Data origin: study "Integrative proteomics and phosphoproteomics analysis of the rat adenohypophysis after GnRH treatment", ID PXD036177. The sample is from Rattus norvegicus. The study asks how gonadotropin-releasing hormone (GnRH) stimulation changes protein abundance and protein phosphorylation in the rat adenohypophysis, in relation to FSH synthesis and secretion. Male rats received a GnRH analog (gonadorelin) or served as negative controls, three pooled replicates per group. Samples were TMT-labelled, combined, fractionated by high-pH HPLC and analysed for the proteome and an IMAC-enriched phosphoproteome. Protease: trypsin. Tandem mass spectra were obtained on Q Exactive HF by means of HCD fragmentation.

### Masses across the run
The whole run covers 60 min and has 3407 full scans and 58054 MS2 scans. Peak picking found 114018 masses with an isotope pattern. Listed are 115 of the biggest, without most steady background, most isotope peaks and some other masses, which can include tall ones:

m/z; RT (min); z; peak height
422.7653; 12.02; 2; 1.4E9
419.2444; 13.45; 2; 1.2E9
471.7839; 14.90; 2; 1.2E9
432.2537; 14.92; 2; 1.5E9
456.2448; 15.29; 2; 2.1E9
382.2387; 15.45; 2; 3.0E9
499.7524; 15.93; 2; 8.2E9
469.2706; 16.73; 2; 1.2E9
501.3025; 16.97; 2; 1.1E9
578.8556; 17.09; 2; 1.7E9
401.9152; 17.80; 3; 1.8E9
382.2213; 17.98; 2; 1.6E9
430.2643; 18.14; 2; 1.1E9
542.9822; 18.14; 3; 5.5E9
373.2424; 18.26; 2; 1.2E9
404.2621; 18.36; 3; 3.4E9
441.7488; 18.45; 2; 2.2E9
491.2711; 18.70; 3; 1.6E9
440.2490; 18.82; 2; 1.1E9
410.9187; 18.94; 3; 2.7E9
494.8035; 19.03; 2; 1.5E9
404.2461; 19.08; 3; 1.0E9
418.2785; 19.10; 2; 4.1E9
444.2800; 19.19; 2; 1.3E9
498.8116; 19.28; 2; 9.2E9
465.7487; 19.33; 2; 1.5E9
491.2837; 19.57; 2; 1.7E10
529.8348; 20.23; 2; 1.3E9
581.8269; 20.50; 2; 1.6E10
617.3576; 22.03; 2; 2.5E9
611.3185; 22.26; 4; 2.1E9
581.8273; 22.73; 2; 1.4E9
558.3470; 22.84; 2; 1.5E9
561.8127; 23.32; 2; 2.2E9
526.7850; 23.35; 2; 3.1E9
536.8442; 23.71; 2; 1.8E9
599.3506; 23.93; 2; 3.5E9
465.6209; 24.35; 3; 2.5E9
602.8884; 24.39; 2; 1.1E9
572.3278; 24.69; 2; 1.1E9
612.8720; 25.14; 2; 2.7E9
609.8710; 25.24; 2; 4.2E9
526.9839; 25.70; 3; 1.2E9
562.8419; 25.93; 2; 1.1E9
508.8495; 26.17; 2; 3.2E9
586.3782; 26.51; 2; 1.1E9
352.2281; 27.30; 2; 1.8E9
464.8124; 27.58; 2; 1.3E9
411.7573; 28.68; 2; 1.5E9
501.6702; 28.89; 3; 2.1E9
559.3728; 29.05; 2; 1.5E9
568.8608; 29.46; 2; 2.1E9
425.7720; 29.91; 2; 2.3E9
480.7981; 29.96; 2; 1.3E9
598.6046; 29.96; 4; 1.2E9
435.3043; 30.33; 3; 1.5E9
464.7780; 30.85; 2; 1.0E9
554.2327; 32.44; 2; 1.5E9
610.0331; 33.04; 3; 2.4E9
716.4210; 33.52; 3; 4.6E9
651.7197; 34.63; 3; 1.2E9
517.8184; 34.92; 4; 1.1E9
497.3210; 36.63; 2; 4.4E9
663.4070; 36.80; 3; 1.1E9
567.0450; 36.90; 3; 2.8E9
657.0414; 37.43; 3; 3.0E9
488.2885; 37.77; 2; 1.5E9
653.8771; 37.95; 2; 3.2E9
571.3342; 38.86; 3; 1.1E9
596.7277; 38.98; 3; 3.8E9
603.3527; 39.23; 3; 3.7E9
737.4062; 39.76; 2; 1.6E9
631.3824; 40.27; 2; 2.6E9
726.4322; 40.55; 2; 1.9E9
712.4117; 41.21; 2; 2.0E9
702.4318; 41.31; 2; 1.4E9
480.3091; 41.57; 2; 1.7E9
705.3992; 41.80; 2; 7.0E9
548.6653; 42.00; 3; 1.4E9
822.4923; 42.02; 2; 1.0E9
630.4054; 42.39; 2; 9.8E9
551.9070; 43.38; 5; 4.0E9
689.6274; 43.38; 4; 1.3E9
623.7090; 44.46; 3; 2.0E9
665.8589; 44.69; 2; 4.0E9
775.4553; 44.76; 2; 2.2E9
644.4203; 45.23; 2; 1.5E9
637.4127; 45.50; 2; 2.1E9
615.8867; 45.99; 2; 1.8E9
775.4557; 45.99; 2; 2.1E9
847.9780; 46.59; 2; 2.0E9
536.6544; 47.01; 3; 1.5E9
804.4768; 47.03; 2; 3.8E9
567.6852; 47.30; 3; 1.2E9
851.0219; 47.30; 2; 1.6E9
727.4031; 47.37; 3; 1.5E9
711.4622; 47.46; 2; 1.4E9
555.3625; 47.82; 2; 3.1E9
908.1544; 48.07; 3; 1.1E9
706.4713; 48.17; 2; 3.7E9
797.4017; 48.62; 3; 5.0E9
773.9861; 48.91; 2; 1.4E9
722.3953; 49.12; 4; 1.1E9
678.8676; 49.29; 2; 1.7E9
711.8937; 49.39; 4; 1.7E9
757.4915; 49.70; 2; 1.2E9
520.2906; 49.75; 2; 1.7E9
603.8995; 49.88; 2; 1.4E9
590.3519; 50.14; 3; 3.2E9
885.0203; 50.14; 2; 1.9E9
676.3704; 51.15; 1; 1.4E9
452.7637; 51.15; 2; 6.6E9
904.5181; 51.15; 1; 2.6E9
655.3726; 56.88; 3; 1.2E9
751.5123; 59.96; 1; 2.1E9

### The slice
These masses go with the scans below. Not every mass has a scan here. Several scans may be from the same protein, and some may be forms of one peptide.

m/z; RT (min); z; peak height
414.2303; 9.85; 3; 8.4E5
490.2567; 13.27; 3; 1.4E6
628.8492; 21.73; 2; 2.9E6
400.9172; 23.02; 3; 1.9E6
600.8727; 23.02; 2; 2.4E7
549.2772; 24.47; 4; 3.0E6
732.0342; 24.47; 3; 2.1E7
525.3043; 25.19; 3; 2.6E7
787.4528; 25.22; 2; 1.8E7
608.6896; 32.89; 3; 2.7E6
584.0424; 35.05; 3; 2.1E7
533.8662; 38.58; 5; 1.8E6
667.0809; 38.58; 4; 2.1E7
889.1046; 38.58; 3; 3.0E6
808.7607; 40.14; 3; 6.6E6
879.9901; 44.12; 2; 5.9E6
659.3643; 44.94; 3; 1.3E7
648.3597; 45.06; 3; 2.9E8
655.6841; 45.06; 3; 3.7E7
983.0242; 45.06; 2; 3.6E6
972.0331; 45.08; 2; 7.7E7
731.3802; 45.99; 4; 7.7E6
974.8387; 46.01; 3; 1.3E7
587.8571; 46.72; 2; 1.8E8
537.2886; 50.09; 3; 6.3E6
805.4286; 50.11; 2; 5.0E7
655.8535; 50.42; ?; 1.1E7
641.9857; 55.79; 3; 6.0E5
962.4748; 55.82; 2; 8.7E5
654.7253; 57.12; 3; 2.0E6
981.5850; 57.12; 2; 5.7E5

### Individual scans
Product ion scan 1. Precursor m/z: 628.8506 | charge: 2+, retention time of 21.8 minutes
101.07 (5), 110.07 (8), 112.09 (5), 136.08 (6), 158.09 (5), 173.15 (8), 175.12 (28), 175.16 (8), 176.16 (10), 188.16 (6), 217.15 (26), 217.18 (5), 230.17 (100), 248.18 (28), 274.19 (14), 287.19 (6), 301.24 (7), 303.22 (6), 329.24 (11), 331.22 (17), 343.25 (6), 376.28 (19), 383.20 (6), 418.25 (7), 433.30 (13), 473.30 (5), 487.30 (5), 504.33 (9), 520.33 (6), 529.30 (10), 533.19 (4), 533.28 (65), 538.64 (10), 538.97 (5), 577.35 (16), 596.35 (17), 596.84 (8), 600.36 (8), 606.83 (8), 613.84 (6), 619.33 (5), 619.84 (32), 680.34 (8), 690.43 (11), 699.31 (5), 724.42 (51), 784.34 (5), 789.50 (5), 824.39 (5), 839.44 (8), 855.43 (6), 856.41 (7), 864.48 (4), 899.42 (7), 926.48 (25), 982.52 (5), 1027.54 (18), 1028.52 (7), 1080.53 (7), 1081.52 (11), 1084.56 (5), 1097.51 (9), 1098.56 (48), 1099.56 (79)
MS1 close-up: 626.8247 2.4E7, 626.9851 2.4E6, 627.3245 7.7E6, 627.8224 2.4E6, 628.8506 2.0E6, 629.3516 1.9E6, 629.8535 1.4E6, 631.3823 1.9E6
Match: (tmt)-TSDFGSGK(tmt) [99%]
Ions assigned:
230.17  cleaved tag
303.22  a1
331.22  b1
376.28  y1
418.25  b2
433.30  y2
520.33  y3
533.28  b3
577.35  y4
619.84  precursor-H2O 2+
680.34  b4
724.42  y5
824.39  b6
839.44  y6
926.48  y7

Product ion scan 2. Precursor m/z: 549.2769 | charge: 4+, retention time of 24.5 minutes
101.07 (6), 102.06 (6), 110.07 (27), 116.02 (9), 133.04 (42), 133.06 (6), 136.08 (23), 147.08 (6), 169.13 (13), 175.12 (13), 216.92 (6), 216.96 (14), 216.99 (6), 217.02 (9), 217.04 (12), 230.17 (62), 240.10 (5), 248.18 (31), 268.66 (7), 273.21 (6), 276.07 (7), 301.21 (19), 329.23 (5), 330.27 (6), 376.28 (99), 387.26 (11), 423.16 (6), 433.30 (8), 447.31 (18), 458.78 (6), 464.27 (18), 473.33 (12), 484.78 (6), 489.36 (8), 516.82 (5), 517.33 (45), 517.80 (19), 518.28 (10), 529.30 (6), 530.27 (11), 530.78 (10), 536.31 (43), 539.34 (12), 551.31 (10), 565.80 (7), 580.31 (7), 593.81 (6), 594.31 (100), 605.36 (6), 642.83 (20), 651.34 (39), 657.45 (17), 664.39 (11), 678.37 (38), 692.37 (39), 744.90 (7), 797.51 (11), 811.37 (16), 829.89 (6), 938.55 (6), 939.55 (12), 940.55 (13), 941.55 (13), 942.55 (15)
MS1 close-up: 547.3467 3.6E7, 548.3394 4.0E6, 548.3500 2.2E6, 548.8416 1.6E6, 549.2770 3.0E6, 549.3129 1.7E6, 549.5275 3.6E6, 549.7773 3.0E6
Match: (tmt)-TSIRDPC(cam)AGPVC(cam)DC(cam)K(tmt) [99%]
Ions assigned:
133.04  Imm-C(cam)
230.17  cleaved tag
268.66  y2 2+
376.28  y1
530.27  b7 2+
536.31  y2
565.80  b8 2+
594.31  b9 2+
642.83  b10 2+
651.34  y3
692.37  b11 2+
811.37  y4
829.89  b13 2+

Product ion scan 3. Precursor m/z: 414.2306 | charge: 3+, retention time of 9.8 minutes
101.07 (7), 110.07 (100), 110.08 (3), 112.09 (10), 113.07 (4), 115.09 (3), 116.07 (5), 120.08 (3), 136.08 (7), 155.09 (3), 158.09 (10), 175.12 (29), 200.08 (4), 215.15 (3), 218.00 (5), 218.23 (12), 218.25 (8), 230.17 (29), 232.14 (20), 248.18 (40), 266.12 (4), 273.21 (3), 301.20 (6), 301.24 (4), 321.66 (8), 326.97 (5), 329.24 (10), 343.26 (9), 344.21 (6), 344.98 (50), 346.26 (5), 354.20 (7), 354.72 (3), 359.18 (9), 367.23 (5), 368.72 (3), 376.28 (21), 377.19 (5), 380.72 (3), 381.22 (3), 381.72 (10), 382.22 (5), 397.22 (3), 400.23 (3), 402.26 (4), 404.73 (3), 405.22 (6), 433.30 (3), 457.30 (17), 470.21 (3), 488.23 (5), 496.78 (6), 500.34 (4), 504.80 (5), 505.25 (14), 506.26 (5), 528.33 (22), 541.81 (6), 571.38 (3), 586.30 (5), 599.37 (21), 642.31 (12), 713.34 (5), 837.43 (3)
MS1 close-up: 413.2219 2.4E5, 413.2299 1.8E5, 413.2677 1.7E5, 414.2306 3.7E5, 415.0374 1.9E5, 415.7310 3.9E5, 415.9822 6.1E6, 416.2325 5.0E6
Match: (tmt)-VQAAHQW(ox)R [90%]
Ions assigned:
101.07  Imm-Q
110.07  Imm-H
112.09  Imm-R-NH3
158.09  y1-NH3
175.12  y1
230.17  cleaved tag
266.12  int(HQ)
301.24  a1
321.66  y4 2+
329.24  b1
359.18  y2-H2O
368.72  b5 2+
377.19  y2
457.30  b2
488.23  y3-NH3
500.34  a3
505.25  y3
528.33  b3
571.38  a4
599.37  b4
642.31  y4
713.34  y5

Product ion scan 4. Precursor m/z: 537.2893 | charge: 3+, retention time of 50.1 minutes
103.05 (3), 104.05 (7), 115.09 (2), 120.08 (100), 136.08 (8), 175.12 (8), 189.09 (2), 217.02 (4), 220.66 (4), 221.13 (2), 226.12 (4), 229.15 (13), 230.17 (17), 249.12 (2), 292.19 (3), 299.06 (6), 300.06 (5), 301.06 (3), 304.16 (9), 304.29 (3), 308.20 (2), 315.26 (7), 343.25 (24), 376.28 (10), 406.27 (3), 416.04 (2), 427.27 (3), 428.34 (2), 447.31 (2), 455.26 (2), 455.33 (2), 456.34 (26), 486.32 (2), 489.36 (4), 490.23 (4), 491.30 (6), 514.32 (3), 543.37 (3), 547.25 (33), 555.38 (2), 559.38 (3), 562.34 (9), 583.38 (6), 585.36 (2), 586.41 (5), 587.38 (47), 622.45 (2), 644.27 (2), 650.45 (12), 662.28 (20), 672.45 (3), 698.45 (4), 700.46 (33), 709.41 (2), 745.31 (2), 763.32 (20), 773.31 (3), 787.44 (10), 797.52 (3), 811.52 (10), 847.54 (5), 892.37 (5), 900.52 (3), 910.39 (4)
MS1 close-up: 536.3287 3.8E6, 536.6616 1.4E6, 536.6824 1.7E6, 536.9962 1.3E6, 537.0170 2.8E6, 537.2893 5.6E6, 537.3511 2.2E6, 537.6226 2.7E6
Match: (tmt)-IIMLFTDGGEER [99%]
Ions assigned:
104.05  Imm-M
120.08  Imm-F
175.12  y1
221.13  int(FT-CO)
230.17  cleaved tag
249.12  int(FT)
304.16  y2
315.26  a1
343.25  b1
428.34  a2
456.34  b2
490.23  y4
547.25  y5
587.38  b3
644.27  y6-H2O
662.28  y6
700.46  b4
745.31  y7-H2O
763.32  y7
847.54  b5
910.39  y8

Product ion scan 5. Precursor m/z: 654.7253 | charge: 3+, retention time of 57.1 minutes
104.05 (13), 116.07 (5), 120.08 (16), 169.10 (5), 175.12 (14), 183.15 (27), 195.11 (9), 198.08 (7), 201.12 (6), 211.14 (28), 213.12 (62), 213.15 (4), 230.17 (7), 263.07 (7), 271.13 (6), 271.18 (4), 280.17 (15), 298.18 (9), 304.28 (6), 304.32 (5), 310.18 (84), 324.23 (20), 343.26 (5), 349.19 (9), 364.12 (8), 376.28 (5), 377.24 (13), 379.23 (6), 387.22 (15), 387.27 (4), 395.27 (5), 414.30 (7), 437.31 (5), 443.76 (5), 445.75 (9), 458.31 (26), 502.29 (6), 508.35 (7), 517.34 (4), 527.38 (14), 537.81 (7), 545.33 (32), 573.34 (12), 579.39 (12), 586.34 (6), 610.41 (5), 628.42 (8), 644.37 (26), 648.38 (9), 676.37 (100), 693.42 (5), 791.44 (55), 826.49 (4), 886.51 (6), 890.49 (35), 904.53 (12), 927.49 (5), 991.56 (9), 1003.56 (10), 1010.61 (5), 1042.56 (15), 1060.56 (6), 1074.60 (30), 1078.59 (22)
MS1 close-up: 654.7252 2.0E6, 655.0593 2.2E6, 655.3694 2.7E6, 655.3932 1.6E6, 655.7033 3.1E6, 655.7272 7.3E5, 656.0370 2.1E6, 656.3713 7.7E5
Match: (tmt)-IALTM(ox)DLAPLLLAAPPP [99%]
Ions assigned:
104.05  Imm-M
116.07  y1
195.11  y2-H2O
213.12  y2
230.17  cleaved tag
310.18  y3
324.23  int(PLL)
343.26  b1
364.12  int(TM(ox)D)
395.27  int(LAPL)
414.30  b2
437.31  int(PLLL)
508.35  int(PLLLA)
527.38  b3
579.39  int(PLLLAA)
610.41  b4-H2O
628.42  b4
826.49  b6-CH4SO
890.49  b6
1003.56  b7
1010.61  b8-CH4SO
1074.60  b8

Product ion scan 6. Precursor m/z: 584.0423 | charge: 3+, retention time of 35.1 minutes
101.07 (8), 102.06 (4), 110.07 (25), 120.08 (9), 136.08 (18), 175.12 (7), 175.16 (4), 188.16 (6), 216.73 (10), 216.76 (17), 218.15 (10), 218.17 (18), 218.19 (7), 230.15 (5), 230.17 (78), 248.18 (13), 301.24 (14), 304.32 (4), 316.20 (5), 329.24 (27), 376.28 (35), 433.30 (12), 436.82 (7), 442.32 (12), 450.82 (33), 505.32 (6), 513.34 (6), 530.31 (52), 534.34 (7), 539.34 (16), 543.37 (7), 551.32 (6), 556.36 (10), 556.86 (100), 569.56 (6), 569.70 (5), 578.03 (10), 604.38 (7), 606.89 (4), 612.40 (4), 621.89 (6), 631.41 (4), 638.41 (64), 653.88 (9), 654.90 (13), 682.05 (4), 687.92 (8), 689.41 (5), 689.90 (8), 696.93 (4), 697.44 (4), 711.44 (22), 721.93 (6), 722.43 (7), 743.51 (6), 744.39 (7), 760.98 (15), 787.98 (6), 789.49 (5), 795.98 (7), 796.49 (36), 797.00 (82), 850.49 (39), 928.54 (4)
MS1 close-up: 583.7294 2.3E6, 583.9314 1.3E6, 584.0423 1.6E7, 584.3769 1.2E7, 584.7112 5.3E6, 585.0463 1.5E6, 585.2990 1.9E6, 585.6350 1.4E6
Match: (tmt)-VITK(tmt)PDVYK(tmt) [99%]
Ions assigned:
136.08  Imm-Y
230.17  cleaved tag
301.24  a1
329.24  b1
376.28  y1
442.32  b2
450.82  b4 2+
539.34  y2
543.37  b3
556.86  b6 2+
578.03  precursor-H2O 3+
604.38  y6 2+
638.41  y3
654.90  y7 2+
687.92  b8 2+
711.44  y8 2+
850.49  y5

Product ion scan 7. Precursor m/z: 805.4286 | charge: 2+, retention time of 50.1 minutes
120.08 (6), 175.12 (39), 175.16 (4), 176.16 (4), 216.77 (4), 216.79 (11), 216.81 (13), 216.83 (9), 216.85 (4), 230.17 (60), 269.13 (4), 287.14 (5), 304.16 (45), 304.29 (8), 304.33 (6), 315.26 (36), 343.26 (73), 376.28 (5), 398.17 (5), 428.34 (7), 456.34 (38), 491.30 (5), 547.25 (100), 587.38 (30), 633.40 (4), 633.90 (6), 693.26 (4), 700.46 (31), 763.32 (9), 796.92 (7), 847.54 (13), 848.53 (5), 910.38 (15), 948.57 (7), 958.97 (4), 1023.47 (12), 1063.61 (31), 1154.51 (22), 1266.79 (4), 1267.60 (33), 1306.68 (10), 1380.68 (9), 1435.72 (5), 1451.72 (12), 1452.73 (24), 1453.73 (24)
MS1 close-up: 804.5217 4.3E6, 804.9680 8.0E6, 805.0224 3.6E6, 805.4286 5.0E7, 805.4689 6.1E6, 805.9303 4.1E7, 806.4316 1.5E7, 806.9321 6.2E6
The same neutral mass as scan 4, at another charge and at about the same time. The peaks in common include that scan's b3, b4, b5, y1, y2, y5, y7 and y8.
Match: (tmt)-IIMLFTDGGEER [99%]
Ions assigned:
120.08  Imm-F
175.12  y1
230.17  cleaved tag
287.14  y2-NH3
304.16  y2
315.26  a1
343.26  b1
428.34  a2
456.34  b2
547.25  y5
587.38  b3
700.46  b4
763.32  y7
796.92  precursor-NH3 2+
847.54  b5
910.38  y8
948.57  b6
1023.47  y9
1063.61  b7
1154.51  y10
1267.60  y11
1306.68  b10
1435.72  b11

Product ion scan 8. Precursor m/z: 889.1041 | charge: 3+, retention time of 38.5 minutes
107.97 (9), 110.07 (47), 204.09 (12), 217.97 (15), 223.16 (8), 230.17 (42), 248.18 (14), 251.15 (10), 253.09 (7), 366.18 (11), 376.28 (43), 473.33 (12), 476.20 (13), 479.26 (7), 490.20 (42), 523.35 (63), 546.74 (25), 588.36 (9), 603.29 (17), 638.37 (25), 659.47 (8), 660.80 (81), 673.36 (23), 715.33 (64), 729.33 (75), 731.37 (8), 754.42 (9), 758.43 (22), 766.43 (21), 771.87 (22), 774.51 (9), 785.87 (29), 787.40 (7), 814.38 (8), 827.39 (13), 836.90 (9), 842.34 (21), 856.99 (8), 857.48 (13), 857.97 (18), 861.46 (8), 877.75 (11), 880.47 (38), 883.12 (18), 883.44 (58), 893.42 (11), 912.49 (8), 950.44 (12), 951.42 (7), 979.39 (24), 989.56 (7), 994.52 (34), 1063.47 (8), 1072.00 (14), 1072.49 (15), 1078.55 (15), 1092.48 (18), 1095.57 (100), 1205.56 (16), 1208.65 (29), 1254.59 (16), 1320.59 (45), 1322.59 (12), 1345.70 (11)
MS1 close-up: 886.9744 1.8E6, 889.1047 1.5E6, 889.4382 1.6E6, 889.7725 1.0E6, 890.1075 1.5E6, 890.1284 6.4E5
Match: (tmt)-YC(cam)C(cam)EHLLDHITNNQDFK(tmt) [99%]
Ions assigned:
110.07  Imm-H
223.16  int(HL-CO)
230.17  cleaved tag
251.15  int(HL)
253.09  int(DH)
366.18  int(LDH)
376.28  y1
479.26  int(HLLD)
490.20  b5 2+
523.35  y2
546.74  b6 2+
603.29  b7 2+
638.37  y3
660.80  b8 2+
673.36  y9 2+
729.33  b9 2+
766.43  y4
785.87  b10 2+
787.40  y11 2+
827.39  b11-H2O 2+
842.34  b4
880.47  y5
883.44  precursor-NH3 3+
893.42  b12 2+
912.49  y13 2+
950.44  b13 2+
979.39  b5
994.52  y6
1063.47  b15-NH3 2+
1078.55  y7-NH3
1092.48  b6
1095.57  y7
1205.56  b7
1208.65  y8
1320.59  b8
1345.70  y9

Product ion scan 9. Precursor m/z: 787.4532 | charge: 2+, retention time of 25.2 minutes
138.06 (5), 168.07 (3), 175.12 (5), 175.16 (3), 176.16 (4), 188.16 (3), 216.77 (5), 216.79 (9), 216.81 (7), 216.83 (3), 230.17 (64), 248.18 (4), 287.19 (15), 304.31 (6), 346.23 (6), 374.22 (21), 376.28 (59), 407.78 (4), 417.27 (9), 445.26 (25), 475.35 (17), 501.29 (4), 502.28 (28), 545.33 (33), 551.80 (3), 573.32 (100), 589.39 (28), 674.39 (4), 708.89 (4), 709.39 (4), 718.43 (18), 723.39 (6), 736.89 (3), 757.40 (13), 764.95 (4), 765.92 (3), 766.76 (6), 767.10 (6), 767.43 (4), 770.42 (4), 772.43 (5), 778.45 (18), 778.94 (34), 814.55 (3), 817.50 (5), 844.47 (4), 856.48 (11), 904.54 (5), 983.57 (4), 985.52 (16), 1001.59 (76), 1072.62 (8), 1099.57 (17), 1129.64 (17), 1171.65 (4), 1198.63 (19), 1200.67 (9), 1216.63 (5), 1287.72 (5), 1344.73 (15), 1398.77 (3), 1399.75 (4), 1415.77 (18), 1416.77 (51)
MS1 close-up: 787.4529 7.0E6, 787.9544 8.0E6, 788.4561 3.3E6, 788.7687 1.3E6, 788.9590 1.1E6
Match: (tmt)-GSAGAPSVENVK(tmt) [99%]
Ions assigned:
230.17  cleaved tag
287.19  b1
346.23  a2
374.22  b2
376.28  y1
417.27  a3
445.26  b3
475.35  y2
501.29  y7 2+
502.28  b4
545.33  a5
573.32  b5
589.39  y3
718.43  y4
757.40  b7
778.45  precursor-H2O 2+
778.94  precursor-NH3 2+
817.50  y5
856.48  b8
904.54  y6
983.57  y7-H2O
985.52  b9
1001.59  y7
1072.62  y8
1099.57  b10
1129.64  y9
1198.63  b11
1200.67  y10
1287.72  y11

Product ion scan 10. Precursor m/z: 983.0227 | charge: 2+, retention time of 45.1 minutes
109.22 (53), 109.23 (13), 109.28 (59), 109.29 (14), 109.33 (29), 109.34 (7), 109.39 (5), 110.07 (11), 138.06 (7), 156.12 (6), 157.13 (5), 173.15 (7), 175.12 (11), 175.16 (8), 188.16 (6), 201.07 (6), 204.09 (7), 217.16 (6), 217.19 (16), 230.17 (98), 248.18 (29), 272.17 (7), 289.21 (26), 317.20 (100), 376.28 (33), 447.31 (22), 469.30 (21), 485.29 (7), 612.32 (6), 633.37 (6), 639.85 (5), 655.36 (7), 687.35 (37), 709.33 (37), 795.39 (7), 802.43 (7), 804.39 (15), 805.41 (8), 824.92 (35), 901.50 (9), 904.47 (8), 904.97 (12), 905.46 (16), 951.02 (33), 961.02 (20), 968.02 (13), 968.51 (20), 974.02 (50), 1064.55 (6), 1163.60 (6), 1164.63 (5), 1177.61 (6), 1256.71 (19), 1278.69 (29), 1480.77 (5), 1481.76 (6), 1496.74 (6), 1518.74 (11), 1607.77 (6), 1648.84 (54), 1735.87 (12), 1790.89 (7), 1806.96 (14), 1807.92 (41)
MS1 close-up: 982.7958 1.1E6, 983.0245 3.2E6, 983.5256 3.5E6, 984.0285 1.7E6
Match: (tmt)-SPASDTYIVFGEAK(tmt) + a sodium ion in place of a proton (+21.982 Da) (site open) [90%]
Ions assigned:
230.17  cleaved tag
289.21  a1
317.20  b1
376.28  y1
447.31  y2
485.29  b3
639.85  y9 2+
655.36  y4
687.35  b5
802.43  y5
824.92  y13 2+
901.50  y6
974.02  precursor-H2O 2+
1064.55  b8
1163.60  b9
1278.69  y9
1480.77  y11
1481.76  y11 13C
1518.74  b12
1648.84  y13

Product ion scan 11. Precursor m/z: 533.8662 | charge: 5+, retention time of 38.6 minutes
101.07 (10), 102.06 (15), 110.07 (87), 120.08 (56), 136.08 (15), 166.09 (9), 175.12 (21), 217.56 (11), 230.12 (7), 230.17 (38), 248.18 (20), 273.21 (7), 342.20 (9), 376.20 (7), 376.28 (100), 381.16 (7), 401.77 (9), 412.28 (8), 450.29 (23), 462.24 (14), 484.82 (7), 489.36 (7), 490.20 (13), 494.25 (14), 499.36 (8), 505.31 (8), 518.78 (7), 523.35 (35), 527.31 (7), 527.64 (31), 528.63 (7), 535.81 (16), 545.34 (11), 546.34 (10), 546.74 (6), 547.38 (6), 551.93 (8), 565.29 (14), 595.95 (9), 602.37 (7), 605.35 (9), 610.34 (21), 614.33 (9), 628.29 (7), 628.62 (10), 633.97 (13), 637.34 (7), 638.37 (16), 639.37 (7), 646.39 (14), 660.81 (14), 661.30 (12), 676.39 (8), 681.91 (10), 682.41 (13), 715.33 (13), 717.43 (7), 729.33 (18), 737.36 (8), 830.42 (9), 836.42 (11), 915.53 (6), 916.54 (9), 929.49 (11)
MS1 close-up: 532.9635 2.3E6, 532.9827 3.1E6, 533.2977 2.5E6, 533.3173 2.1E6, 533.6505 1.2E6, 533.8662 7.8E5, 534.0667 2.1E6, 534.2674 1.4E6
The same neutral mass as scan 8, at another charge and at about the same time. The peaks in common include scan 8's b5 2+, b6 2+, b8 2+, b9 2+, y1, y2 and y3.
Match: (tmt)-YC(cam)C(cam)EHLLDHITNNQDFK(tmt) [99%]
Ions assigned:
101.07  Imm-Q
102.06  Imm-E
110.07  Imm-H
120.08  Imm-F
136.08  Imm-Y
230.17  cleaved tag
342.20  int(LLD)
376.28  y1
490.20  b5 2+
523.35  y2
546.74  b6 2+
595.95  b12 3+
633.97  b13 3+
638.37  y3
660.81  b8 2+
729.33  b9 2+

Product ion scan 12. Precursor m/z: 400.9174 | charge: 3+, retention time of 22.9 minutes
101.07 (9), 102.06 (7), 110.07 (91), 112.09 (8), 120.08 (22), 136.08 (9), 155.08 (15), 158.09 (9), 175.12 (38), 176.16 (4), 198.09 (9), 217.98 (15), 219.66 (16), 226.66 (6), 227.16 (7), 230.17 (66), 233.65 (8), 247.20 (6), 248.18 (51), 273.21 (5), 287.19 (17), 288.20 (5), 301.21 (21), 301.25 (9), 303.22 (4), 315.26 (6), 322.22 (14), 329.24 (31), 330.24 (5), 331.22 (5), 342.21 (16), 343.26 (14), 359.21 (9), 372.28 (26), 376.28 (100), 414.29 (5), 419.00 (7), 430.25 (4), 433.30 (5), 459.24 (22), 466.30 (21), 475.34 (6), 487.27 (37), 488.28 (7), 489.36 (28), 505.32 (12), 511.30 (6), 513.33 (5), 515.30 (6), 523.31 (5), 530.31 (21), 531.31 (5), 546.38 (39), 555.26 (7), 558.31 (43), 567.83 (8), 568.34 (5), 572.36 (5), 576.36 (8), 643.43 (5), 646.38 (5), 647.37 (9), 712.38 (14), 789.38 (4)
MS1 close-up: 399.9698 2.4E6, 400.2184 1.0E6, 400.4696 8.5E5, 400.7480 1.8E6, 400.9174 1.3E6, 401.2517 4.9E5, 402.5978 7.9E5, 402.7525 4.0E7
Match: (tmt)-EAGAPGIK(tmt) [99%]
Ions assigned:
102.06  Imm-E
230.17  cleaved tag
322.22  y4 2+
331.22  a1
359.21  b1
376.28  y1
430.25  b2
487.27  b3
489.36  y2
530.31  a4
546.38  y3
558.31  b4
643.43  y4
712.38  b6

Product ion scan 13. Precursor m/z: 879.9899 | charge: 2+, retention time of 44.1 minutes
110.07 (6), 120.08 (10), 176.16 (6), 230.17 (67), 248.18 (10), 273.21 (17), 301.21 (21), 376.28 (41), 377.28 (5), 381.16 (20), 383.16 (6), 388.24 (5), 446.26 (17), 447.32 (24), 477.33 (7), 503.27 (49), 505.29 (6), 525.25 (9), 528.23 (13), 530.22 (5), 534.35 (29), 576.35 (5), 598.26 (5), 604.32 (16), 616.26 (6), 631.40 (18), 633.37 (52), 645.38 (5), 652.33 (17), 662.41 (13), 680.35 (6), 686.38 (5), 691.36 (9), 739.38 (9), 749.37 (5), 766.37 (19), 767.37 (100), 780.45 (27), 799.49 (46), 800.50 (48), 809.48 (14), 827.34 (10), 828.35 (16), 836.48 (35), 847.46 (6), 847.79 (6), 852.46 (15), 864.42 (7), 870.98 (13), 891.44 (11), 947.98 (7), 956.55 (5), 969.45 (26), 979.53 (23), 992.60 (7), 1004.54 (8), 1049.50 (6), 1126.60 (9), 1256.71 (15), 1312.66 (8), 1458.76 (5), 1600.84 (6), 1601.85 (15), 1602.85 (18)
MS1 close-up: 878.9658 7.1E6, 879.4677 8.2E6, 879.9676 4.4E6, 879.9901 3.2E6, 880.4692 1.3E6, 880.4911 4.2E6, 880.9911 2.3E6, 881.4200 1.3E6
Compared with scan 10, the neutral mass is about 206.07 Da lighter. Shared peaks include that scan's y1 and y2. Shifted by that mass: that scan's b12 to 1312.66 (b10 here).
Match: (tmt)-ASDTYIVFGEAK(tmt) [99%]
Ions assigned:
120.08  Imm-F
230.17  cleaved tag
273.21  a1
301.21  b1
376.28  y1
388.24  b2
447.32  y2
503.27  b3
576.35  y3
604.32  b4
633.37  y4
739.38  a5
749.37  b5-H2O
767.37  b5
780.45  y5
870.98  precursor-H2O 2+
979.53  b7
992.60  y7
1126.60  b8
1256.71  y9
1312.66  b10
1458.76  y11

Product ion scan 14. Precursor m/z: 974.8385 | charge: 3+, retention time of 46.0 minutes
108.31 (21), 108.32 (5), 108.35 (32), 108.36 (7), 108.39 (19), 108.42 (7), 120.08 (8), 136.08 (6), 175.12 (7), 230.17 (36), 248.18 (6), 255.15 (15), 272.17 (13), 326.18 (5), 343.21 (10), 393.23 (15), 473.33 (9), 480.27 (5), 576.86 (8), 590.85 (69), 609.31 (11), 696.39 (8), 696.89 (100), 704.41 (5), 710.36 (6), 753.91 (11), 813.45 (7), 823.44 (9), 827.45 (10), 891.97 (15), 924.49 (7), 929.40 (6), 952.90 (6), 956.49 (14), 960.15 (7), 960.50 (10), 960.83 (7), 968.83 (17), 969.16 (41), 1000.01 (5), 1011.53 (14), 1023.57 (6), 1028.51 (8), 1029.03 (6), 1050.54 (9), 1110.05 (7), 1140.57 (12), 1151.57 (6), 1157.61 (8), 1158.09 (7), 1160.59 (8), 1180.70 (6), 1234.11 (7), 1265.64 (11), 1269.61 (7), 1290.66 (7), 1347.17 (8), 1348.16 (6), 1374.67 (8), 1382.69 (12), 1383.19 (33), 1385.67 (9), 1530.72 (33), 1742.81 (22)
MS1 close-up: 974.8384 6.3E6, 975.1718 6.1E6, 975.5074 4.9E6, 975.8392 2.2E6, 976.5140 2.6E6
Match: (tmt)-YSETLK(tmt)PDNFEESGYTFIAPR [99%]
Ions assigned:
120.08  Imm-F
136.08  Imm-Y
175.12  y1
230.17  cleaved tag
255.15  y2-NH3
272.17  y2
326.18  y3-NH3
343.21  y3
393.23  b1
480.27  b2
590.85  b6 2+
609.31  b3
696.89  b8 2+
704.41  y6
710.36  b4
753.91  b9 2+
823.44  b5
827.45  b10 2+
891.97  b11 2+
924.49  y8
956.49  b12 2+
968.83  precursor-H2O 3+
969.16  precursor-NH3 3+
1000.01  b13 2+
1011.53  y9
1028.51  b14 2+
1050.54  y16 2+
1110.05  b15 2+
1140.57  y10
1151.57  b16-H2O 2+
1157.61  y18 2+
1180.70  b6
1234.11  b17 2+
1265.64  y20 2+
1269.61  y11
1290.66  b18 2+
1530.72  y13
1742.81  y15

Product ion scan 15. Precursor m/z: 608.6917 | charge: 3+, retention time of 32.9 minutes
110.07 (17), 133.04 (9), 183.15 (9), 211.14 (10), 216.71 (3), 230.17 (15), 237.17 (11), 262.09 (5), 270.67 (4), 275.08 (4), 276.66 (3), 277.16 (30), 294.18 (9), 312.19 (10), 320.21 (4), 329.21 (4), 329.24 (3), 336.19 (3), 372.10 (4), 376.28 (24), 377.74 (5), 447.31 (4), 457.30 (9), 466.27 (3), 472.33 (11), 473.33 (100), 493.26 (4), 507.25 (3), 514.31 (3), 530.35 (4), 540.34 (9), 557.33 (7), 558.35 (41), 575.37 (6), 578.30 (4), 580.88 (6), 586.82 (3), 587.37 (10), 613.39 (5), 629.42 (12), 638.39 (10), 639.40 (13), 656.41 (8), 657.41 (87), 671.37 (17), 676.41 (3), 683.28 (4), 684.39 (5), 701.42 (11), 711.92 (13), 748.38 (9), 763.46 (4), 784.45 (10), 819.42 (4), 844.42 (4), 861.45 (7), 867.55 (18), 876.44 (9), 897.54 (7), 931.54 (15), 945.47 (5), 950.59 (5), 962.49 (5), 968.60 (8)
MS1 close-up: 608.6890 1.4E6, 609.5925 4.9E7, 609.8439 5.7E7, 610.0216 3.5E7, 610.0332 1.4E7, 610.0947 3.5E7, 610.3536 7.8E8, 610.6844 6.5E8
Match: (tmt)-GASIVPTETSVSSK(tmt) at M+3 [55%]
Ions assigned:
230.17  cleaved tag
376.28  y1
530.35  a4
540.34  b4-H2O
558.35  b4
629.42  a5
639.40  b5-H2O
657.41  b5

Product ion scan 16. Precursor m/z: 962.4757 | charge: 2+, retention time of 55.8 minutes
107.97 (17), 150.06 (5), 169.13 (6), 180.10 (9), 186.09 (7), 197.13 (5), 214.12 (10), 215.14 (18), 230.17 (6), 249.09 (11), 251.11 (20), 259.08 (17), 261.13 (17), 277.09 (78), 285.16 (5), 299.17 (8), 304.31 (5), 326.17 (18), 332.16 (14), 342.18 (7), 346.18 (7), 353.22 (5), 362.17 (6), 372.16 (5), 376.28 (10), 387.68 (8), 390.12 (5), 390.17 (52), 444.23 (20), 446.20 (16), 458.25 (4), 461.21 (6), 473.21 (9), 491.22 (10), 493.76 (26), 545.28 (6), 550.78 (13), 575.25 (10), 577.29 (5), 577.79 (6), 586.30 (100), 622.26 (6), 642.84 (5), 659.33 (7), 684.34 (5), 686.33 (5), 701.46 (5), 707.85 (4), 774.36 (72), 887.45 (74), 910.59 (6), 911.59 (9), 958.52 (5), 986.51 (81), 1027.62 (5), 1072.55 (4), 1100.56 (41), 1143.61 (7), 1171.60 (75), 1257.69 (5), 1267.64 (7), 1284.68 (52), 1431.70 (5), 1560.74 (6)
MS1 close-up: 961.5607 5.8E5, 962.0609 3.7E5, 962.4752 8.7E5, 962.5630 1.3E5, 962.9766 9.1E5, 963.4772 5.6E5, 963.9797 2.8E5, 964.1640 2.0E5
Match: (tmt)-NNSNDIVNAIM(ox)ELTM [99%]
Ions assigned:
150.06  y1
186.09  int(NA)
197.13  int(LT-H2O)
214.12  int(VN)
215.14  int(LT)
230.17  cleaved tag
249.09  int(M(ox)E-CO)
251.11  y2
259.08  int(M(ox)E-H2O)
261.13  int(IM(ox))
277.09  int(M(ox)E)
285.16  int(VNA)
299.17  int(NAI)
332.16  int(AIM(ox))
346.18  y3-H2O
372.16  int(IM(ox)E-H2O)
390.17  int(IM(ox)E)
446.20  int(NAIM(ox))
458.25  b2
461.21  int(AIM(ox)E)
491.22  int(M(ox)ELT)
545.28  b3
622.26  y5-H2O
659.33  b4
774.36  b5
887.45  b6
958.52  a7
986.51  b7
1100.56  b8
1171.60  b9
1267.64  b10-NH3
1284.68  b10
1431.70  b11
1560.74  b12

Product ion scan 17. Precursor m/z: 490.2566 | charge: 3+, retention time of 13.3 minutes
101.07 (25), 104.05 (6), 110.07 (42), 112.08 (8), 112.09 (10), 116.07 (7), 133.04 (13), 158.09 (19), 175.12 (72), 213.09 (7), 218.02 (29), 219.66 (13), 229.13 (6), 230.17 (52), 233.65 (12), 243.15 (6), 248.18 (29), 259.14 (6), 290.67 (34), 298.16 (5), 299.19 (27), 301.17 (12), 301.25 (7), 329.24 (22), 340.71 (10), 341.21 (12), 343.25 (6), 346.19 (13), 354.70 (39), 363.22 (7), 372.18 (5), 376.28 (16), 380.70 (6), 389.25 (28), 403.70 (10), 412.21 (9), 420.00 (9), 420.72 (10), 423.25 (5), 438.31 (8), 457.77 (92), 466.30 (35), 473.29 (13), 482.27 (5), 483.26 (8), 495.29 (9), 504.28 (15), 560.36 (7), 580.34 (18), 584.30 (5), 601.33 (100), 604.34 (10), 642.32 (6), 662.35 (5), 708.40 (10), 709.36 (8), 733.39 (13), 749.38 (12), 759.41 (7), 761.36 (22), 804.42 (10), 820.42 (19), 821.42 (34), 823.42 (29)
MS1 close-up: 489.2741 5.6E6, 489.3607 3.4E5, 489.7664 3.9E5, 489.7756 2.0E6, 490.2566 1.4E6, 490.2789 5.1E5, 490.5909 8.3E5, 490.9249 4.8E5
Match: (tmt)-VHNQC(cam)PDITR [99%]
Ions assigned:
101.07  Imm-Q
110.07  Imm-H
112.09  Imm-R-NH3
133.04  Imm-C(cam)
158.09  y1-NH3
175.12  y1
213.09  int(PD)
230.17  cleaved tag
233.65  b2 2+
259.14  y2-NH3
290.67  b3 2+
301.17  y5 2+
301.25  a1
329.24  b1
346.19  b4-NH3 2+
354.70  b4 2+
389.25  y3
466.30  b2
504.28  y4
580.34  b3
584.30  y5-NH3
601.33  y5
708.40  b4
761.36  y6

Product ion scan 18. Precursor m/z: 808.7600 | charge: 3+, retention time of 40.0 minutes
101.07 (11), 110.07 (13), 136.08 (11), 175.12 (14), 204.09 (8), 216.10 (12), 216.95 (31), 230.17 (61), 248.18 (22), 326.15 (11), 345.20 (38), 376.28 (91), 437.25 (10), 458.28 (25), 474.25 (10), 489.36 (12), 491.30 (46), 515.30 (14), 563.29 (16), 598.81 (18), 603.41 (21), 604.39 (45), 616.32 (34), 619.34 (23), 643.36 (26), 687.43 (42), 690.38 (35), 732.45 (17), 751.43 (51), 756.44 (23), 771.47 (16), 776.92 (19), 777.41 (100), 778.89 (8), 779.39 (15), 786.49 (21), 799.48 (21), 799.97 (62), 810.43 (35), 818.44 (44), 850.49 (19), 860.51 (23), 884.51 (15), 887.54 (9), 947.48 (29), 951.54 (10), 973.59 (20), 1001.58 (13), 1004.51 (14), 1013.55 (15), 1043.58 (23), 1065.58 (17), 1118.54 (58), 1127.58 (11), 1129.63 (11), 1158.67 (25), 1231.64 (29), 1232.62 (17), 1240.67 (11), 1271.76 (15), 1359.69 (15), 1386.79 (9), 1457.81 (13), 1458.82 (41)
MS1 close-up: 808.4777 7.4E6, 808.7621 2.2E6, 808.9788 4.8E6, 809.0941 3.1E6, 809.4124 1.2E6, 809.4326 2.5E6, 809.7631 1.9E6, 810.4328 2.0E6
Match: (tmt)-FNQAQEGNIQNTVM(ox)LDK(tmt) [99%]
Ions assigned:
101.07  Imm-Q
230.17  cleaved tag
376.28  y1
491.30  y2
604.39  y3
619.34  b3
687.43  y4-CH4SO
690.38  b4
751.43  y4
786.49  y5-CH4SO
818.44  b5
850.49  y5
887.54  y6-CH4SO
947.48  b6
951.54  y6
1001.58  y7-CH4SO
1004.51  b7
1065.58  y7
1118.54  b8
1231.64  b9
1359.69  b10

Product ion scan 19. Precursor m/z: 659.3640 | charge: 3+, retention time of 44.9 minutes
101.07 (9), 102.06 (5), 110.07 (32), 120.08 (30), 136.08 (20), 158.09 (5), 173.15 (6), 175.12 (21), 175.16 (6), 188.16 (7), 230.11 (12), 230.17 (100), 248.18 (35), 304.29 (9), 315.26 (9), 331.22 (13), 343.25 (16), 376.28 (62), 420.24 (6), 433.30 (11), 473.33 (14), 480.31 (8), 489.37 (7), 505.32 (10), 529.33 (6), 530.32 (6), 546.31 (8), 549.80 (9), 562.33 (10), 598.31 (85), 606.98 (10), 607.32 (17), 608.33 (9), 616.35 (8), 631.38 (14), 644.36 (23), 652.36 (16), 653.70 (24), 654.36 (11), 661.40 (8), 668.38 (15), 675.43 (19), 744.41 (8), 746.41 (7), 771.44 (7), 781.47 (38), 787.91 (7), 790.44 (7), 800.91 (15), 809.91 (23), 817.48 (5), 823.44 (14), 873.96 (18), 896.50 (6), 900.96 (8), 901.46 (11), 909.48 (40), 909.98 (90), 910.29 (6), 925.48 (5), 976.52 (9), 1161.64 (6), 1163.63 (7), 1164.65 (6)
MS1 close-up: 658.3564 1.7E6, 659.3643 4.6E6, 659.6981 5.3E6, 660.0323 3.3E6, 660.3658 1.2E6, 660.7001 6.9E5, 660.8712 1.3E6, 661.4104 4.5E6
Match: (tmt)-TASGVTQLADIYEK(tmt) with a sodium ion in place of a proton (+21.982 Da); the site is not settled [90%]
Ions assigned:
101.07  Imm-Q
102.06  Imm-E
136.08  Imm-Y
230.17  cleaved tag
331.22  b1
376.28  y1
505.32  y2
546.31  b4
607.32  y8-NH3 2+
653.70  precursor-NH3 3+
668.38  y3
744.41  y11 2+
746.41  b6
781.47  y4
787.91  y12 2+
823.44  y13 2+
901.46  y5-NH3

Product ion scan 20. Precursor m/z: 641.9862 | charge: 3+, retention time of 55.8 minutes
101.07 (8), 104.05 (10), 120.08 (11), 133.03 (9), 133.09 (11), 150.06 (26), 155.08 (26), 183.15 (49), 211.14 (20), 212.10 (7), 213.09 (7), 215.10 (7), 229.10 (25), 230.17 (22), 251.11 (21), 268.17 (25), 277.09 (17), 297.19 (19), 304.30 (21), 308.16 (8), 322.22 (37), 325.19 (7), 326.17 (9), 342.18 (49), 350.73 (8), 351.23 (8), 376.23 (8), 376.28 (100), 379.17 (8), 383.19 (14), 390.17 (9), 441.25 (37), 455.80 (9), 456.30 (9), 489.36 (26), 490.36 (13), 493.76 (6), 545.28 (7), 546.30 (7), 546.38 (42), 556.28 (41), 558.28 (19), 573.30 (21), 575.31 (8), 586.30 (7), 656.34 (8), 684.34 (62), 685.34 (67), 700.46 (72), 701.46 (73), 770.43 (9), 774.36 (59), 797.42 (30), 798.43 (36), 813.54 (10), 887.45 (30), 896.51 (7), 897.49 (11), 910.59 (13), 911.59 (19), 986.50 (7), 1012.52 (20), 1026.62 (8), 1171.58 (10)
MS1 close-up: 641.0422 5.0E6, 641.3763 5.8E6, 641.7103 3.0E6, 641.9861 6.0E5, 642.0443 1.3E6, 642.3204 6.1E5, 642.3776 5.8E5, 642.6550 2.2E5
The same neutral mass as scan 16, at another charge and at about the same time. Shared peaks include that scan's b3, b5, b6, b7, b9, y1 and y2.
Match: (tmt)-NNSNDIVNAIM(ox)ELTM [90%]
Ions assigned:
104.05  Imm-M
150.06  y1
230.17  cleaved tag
251.11  y2
545.28  b3
774.36  b5
887.45  b6
986.50  b7
1171.58  b9

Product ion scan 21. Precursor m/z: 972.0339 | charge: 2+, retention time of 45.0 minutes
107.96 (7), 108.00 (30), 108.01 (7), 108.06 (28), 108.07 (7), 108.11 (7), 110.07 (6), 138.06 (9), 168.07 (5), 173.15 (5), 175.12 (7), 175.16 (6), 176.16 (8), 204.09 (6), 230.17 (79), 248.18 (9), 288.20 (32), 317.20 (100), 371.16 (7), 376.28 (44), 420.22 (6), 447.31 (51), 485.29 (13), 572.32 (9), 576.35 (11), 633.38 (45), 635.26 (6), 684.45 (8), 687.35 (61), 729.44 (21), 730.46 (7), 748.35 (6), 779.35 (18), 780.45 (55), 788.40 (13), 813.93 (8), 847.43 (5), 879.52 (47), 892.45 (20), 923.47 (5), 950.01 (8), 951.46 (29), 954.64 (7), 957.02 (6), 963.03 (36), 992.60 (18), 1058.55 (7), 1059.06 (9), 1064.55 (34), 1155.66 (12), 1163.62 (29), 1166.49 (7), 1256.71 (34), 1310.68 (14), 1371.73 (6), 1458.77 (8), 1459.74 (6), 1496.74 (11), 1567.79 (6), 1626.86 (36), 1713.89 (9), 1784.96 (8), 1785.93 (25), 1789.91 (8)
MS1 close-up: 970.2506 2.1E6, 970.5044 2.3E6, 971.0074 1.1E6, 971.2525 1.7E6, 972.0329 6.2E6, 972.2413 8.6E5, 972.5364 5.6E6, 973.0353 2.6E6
Compared with scan 10, this peptide measures about 21.98 Da lighter. Recurring here: scan 10's b1, b3, b5, b8, b9, y1 and y2. Shifted by that mass: scan 10's b12 to 1496.74, y4 to 633.38, y5 to 780.45, y6 to 879.52, y9 to 1256.71.
Match: (tmt)-SPASDTYIVFGEAK(tmt) [99%]
Ions assigned:
230.17  cleaved tag
317.20  b1
371.16  int(PASD)
376.28  y1
447.31  y2
485.29  b3
572.32  b4
576.35  y3
633.38  y4
635.26  int(PASDTY)
687.35  b5
780.45  y5
788.40  b6
813.93  y13 2+
879.52  y6
923.47  a7
951.46  b7
963.03  precursor-H2O 2+
992.60  y7
1064.55  b8
1155.66  y8
1163.62  b9
1256.71  y9
1310.68  b10
1371.73  y10
1458.77  y11
1496.74  b12
1567.79  b13
1626.86  y13

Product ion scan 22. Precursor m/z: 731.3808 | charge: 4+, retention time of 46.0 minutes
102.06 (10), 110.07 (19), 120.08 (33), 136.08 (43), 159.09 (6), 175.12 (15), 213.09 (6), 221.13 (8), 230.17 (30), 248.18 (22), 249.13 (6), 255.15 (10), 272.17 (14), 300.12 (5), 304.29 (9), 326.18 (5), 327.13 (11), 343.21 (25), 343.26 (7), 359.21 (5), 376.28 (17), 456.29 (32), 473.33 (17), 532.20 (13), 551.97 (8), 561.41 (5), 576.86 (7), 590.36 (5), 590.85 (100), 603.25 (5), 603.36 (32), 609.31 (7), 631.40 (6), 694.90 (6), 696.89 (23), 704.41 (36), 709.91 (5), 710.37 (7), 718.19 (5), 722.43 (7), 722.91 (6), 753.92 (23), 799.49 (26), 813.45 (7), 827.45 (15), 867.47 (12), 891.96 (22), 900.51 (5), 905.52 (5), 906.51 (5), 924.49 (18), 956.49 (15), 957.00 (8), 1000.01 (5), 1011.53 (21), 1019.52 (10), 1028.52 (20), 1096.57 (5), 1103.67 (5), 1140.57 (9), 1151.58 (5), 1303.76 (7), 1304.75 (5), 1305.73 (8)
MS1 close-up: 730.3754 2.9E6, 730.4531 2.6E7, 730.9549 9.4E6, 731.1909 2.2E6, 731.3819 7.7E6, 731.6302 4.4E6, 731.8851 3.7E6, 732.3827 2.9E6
Same neutral mass as scan 14, at another charge and at about the same time. Shared peaks include scan 14's b14 2+, y1, y2, y3, y6, y8, y9 and y10.
Match: (tmt)-YSETLK(tmt)PDNFEESGYTFIAPR [99%]
Ions assigned:
102.06  Imm-E
120.08  Imm-F
136.08  Imm-Y
175.12  y1
213.09  int(PD)
221.13  int(TF-CO)
230.17  cleaved tag
249.13  int(TF)
255.15  y2-NH3
272.17  y2
326.18  y3-NH3
327.13  int(PDN)
343.21  y3
456.29  y4
590.85  b6 2+
603.36  y5
609.31  b3
696.89  b8 2+
704.41  y6
710.37  b4
753.92  b9 2+
827.45  b10 2+
867.47  y7
891.96  b11 2+
924.49  y8
956.49  b12 2+
1000.01  b13 2+
1011.53  y9
1019.52  b14-H2O 2+
1028.52  b14 2+
1140.57  y10
1151.58  b16-H2O 2+

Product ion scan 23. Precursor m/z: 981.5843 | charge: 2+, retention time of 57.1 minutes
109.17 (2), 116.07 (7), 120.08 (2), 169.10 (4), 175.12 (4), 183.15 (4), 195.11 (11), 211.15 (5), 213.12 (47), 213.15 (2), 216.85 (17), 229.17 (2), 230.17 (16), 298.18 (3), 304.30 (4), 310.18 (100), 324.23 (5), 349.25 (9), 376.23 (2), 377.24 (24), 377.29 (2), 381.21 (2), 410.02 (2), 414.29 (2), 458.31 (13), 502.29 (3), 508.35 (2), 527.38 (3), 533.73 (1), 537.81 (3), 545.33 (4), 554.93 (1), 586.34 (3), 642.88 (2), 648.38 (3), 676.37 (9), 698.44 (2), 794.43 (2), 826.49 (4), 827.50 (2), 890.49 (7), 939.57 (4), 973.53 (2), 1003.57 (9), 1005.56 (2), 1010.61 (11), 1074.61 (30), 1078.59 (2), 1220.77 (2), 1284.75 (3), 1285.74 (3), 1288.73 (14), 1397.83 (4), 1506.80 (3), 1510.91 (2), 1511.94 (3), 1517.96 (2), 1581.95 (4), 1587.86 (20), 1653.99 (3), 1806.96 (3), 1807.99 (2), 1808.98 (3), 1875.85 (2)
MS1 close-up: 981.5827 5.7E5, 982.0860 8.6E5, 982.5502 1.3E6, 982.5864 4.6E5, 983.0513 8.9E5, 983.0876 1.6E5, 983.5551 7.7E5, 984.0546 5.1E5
Same neutral mass as scan 5, in a different charge state and at about the same time. Recurring here: that scan's b2, b3, b6, b7, b8, y1, y2 and y3.
Match: (tmt)-IALTM(ox)DLAPLLLAAPPP [99%]
Ions assigned:
116.07  y1
169.10  int(AP)
183.15  int(PL-CO)
195.11  y2-H2O
211.15  int(PL)
213.12  y2
230.17  cleaved tag
310.18  y3
324.23  int(PLL)
381.21  y4
414.29  b2
527.38  b3
826.49  b6-CH4SO
890.49  b6
939.57  b7-CH4SO
1003.57  b7
1010.61  b8-CH4SO
1074.61  b8
1284.75  b10
1285.74  b10 13C
1397.83  b11
1510.91  b12
1581.95  b13

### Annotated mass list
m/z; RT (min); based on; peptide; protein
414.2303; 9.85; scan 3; (tmt)-VQAAHQW(ox)R; Cacna2d1
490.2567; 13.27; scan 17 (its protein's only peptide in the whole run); (tmt)-VHNQC(cam)PDITR; Cpn1 (rests on one peptide)
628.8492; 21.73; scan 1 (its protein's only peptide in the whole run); (tmt)-TSDFGSGK(tmt); Ankle2 (rests on one peptide)
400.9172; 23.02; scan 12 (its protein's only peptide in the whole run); (tmt)-EAGAPGIK(tmt); Slc39a7 (rests on one peptide)
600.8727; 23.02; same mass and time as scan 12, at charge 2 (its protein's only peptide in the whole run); (tmt)-EAGAPGIK(tmt); Slc39a7 (rests on one peptide)
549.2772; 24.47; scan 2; (tmt)-TSIRDPC(cam)AGPVC(cam)DC(cam)K(tmt); Cacna2d1
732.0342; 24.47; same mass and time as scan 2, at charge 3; (tmt)-TSIRDPC(cam)AGPVC(cam)DC(cam)K(tmt); Cacna2d1
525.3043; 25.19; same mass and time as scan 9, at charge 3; (tmt)-GSAGAPSVENVK(tmt); Ppm1a
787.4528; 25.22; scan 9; (tmt)-GSAGAPSVENVK(tmt); Ppm1a
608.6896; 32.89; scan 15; (tmt)-GASIVPTETSVSSK(tmt) at M+3 (uncertain); Naca, if the peptide is right
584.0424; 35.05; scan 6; (tmt)-VITK(tmt)PDVYK(tmt); Naca
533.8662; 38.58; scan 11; (tmt)-YC(cam)C(cam)EHLLDHITNNQDFK(tmt); Ppm1a
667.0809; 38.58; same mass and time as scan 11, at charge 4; (tmt)-YC(cam)C(cam)EHLLDHITNNQDFK(tmt); Ppm1a
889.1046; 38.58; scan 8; (tmt)-YC(cam)C(cam)EHLLDHITNNQDFK(tmt); Ppm1a
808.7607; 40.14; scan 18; (tmt)-FNQAQEGNIQNTVM(ox)LDK(tmt); Stat1
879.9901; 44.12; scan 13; (tmt)-ASDTYIVFGEAK(tmt); Naca
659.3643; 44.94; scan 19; (tmt)-TASGVTQLADIYEK(tmt) and a sodium ion in place of a proton (+21.982 Da), position not fixed by the fragments; Cacna2d1
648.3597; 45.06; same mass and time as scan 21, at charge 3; (tmt)-SPASDTYIVFGEAK(tmt); Naca
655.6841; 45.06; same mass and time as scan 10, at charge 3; (tmt)-SPASDTYIVFGEAK(tmt) plus a sodium ion in place of a proton (+21.982 Da), site not determined; Naca
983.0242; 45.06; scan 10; (tmt)-SPASDTYIVFGEAK(tmt) and a sodium ion in place of a proton (+21.982 Da), position not fixed by the fragments; Naca
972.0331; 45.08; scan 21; (tmt)-SPASDTYIVFGEAK(tmt); Naca
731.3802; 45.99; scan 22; (tmt)-YSETLK(tmt)PDNFEESGYTFIAPR; a variant or close relative of Cacna2d1
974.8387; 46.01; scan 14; (tmt)-YSETLK(tmt)PDNFEESGYTFIAPR; a variant or close relative of Cacna2d1
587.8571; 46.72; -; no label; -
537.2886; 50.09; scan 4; (tmt)-IIMLFTDGGEER; Cacna2d1
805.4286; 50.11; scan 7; (tmt)-IIMLFTDGGEER; Cacna2d1
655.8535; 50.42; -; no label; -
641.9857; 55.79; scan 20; (tmt)-NNSNDIVNAIM(ox)ELTM; Naca
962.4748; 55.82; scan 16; (tmt)-NNSNDIVNAIM(ox)ELTM; Naca
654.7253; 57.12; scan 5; (tmt)-IALTM(ox)DLAPLLLAAPPP; UPF0598 protein C8orf82 homolog (Q642A4)
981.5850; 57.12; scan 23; (tmt)-IALTM(ox)DLAPLLLAAPPP; UPF0598 protein C8orf82 homolog (Q642A4)

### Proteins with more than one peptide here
- Scans 2, 3, 4, 7, 14, 19 and 22: 5 peptides of Voltage-dependent calcium channel subunit alpha-2/delta-1 (Cacna2d1, P54290) or of its close relatives.
- Scans 6, 10, 13, 16, 20 and 21: 4 peptides of Nascent polypeptide associated complex subunit alpha (Naca, M0R9L0). These scans cover residues 2053-2075 and 2149-2163 of its 2163 residues. Scan 15 may belong here too.
- Scans 8, 9 and 11: 2 peptides of Protein phosphatase 1A (Ppm1a, P20650). These scans cover residues 70-98 of its 382 residues.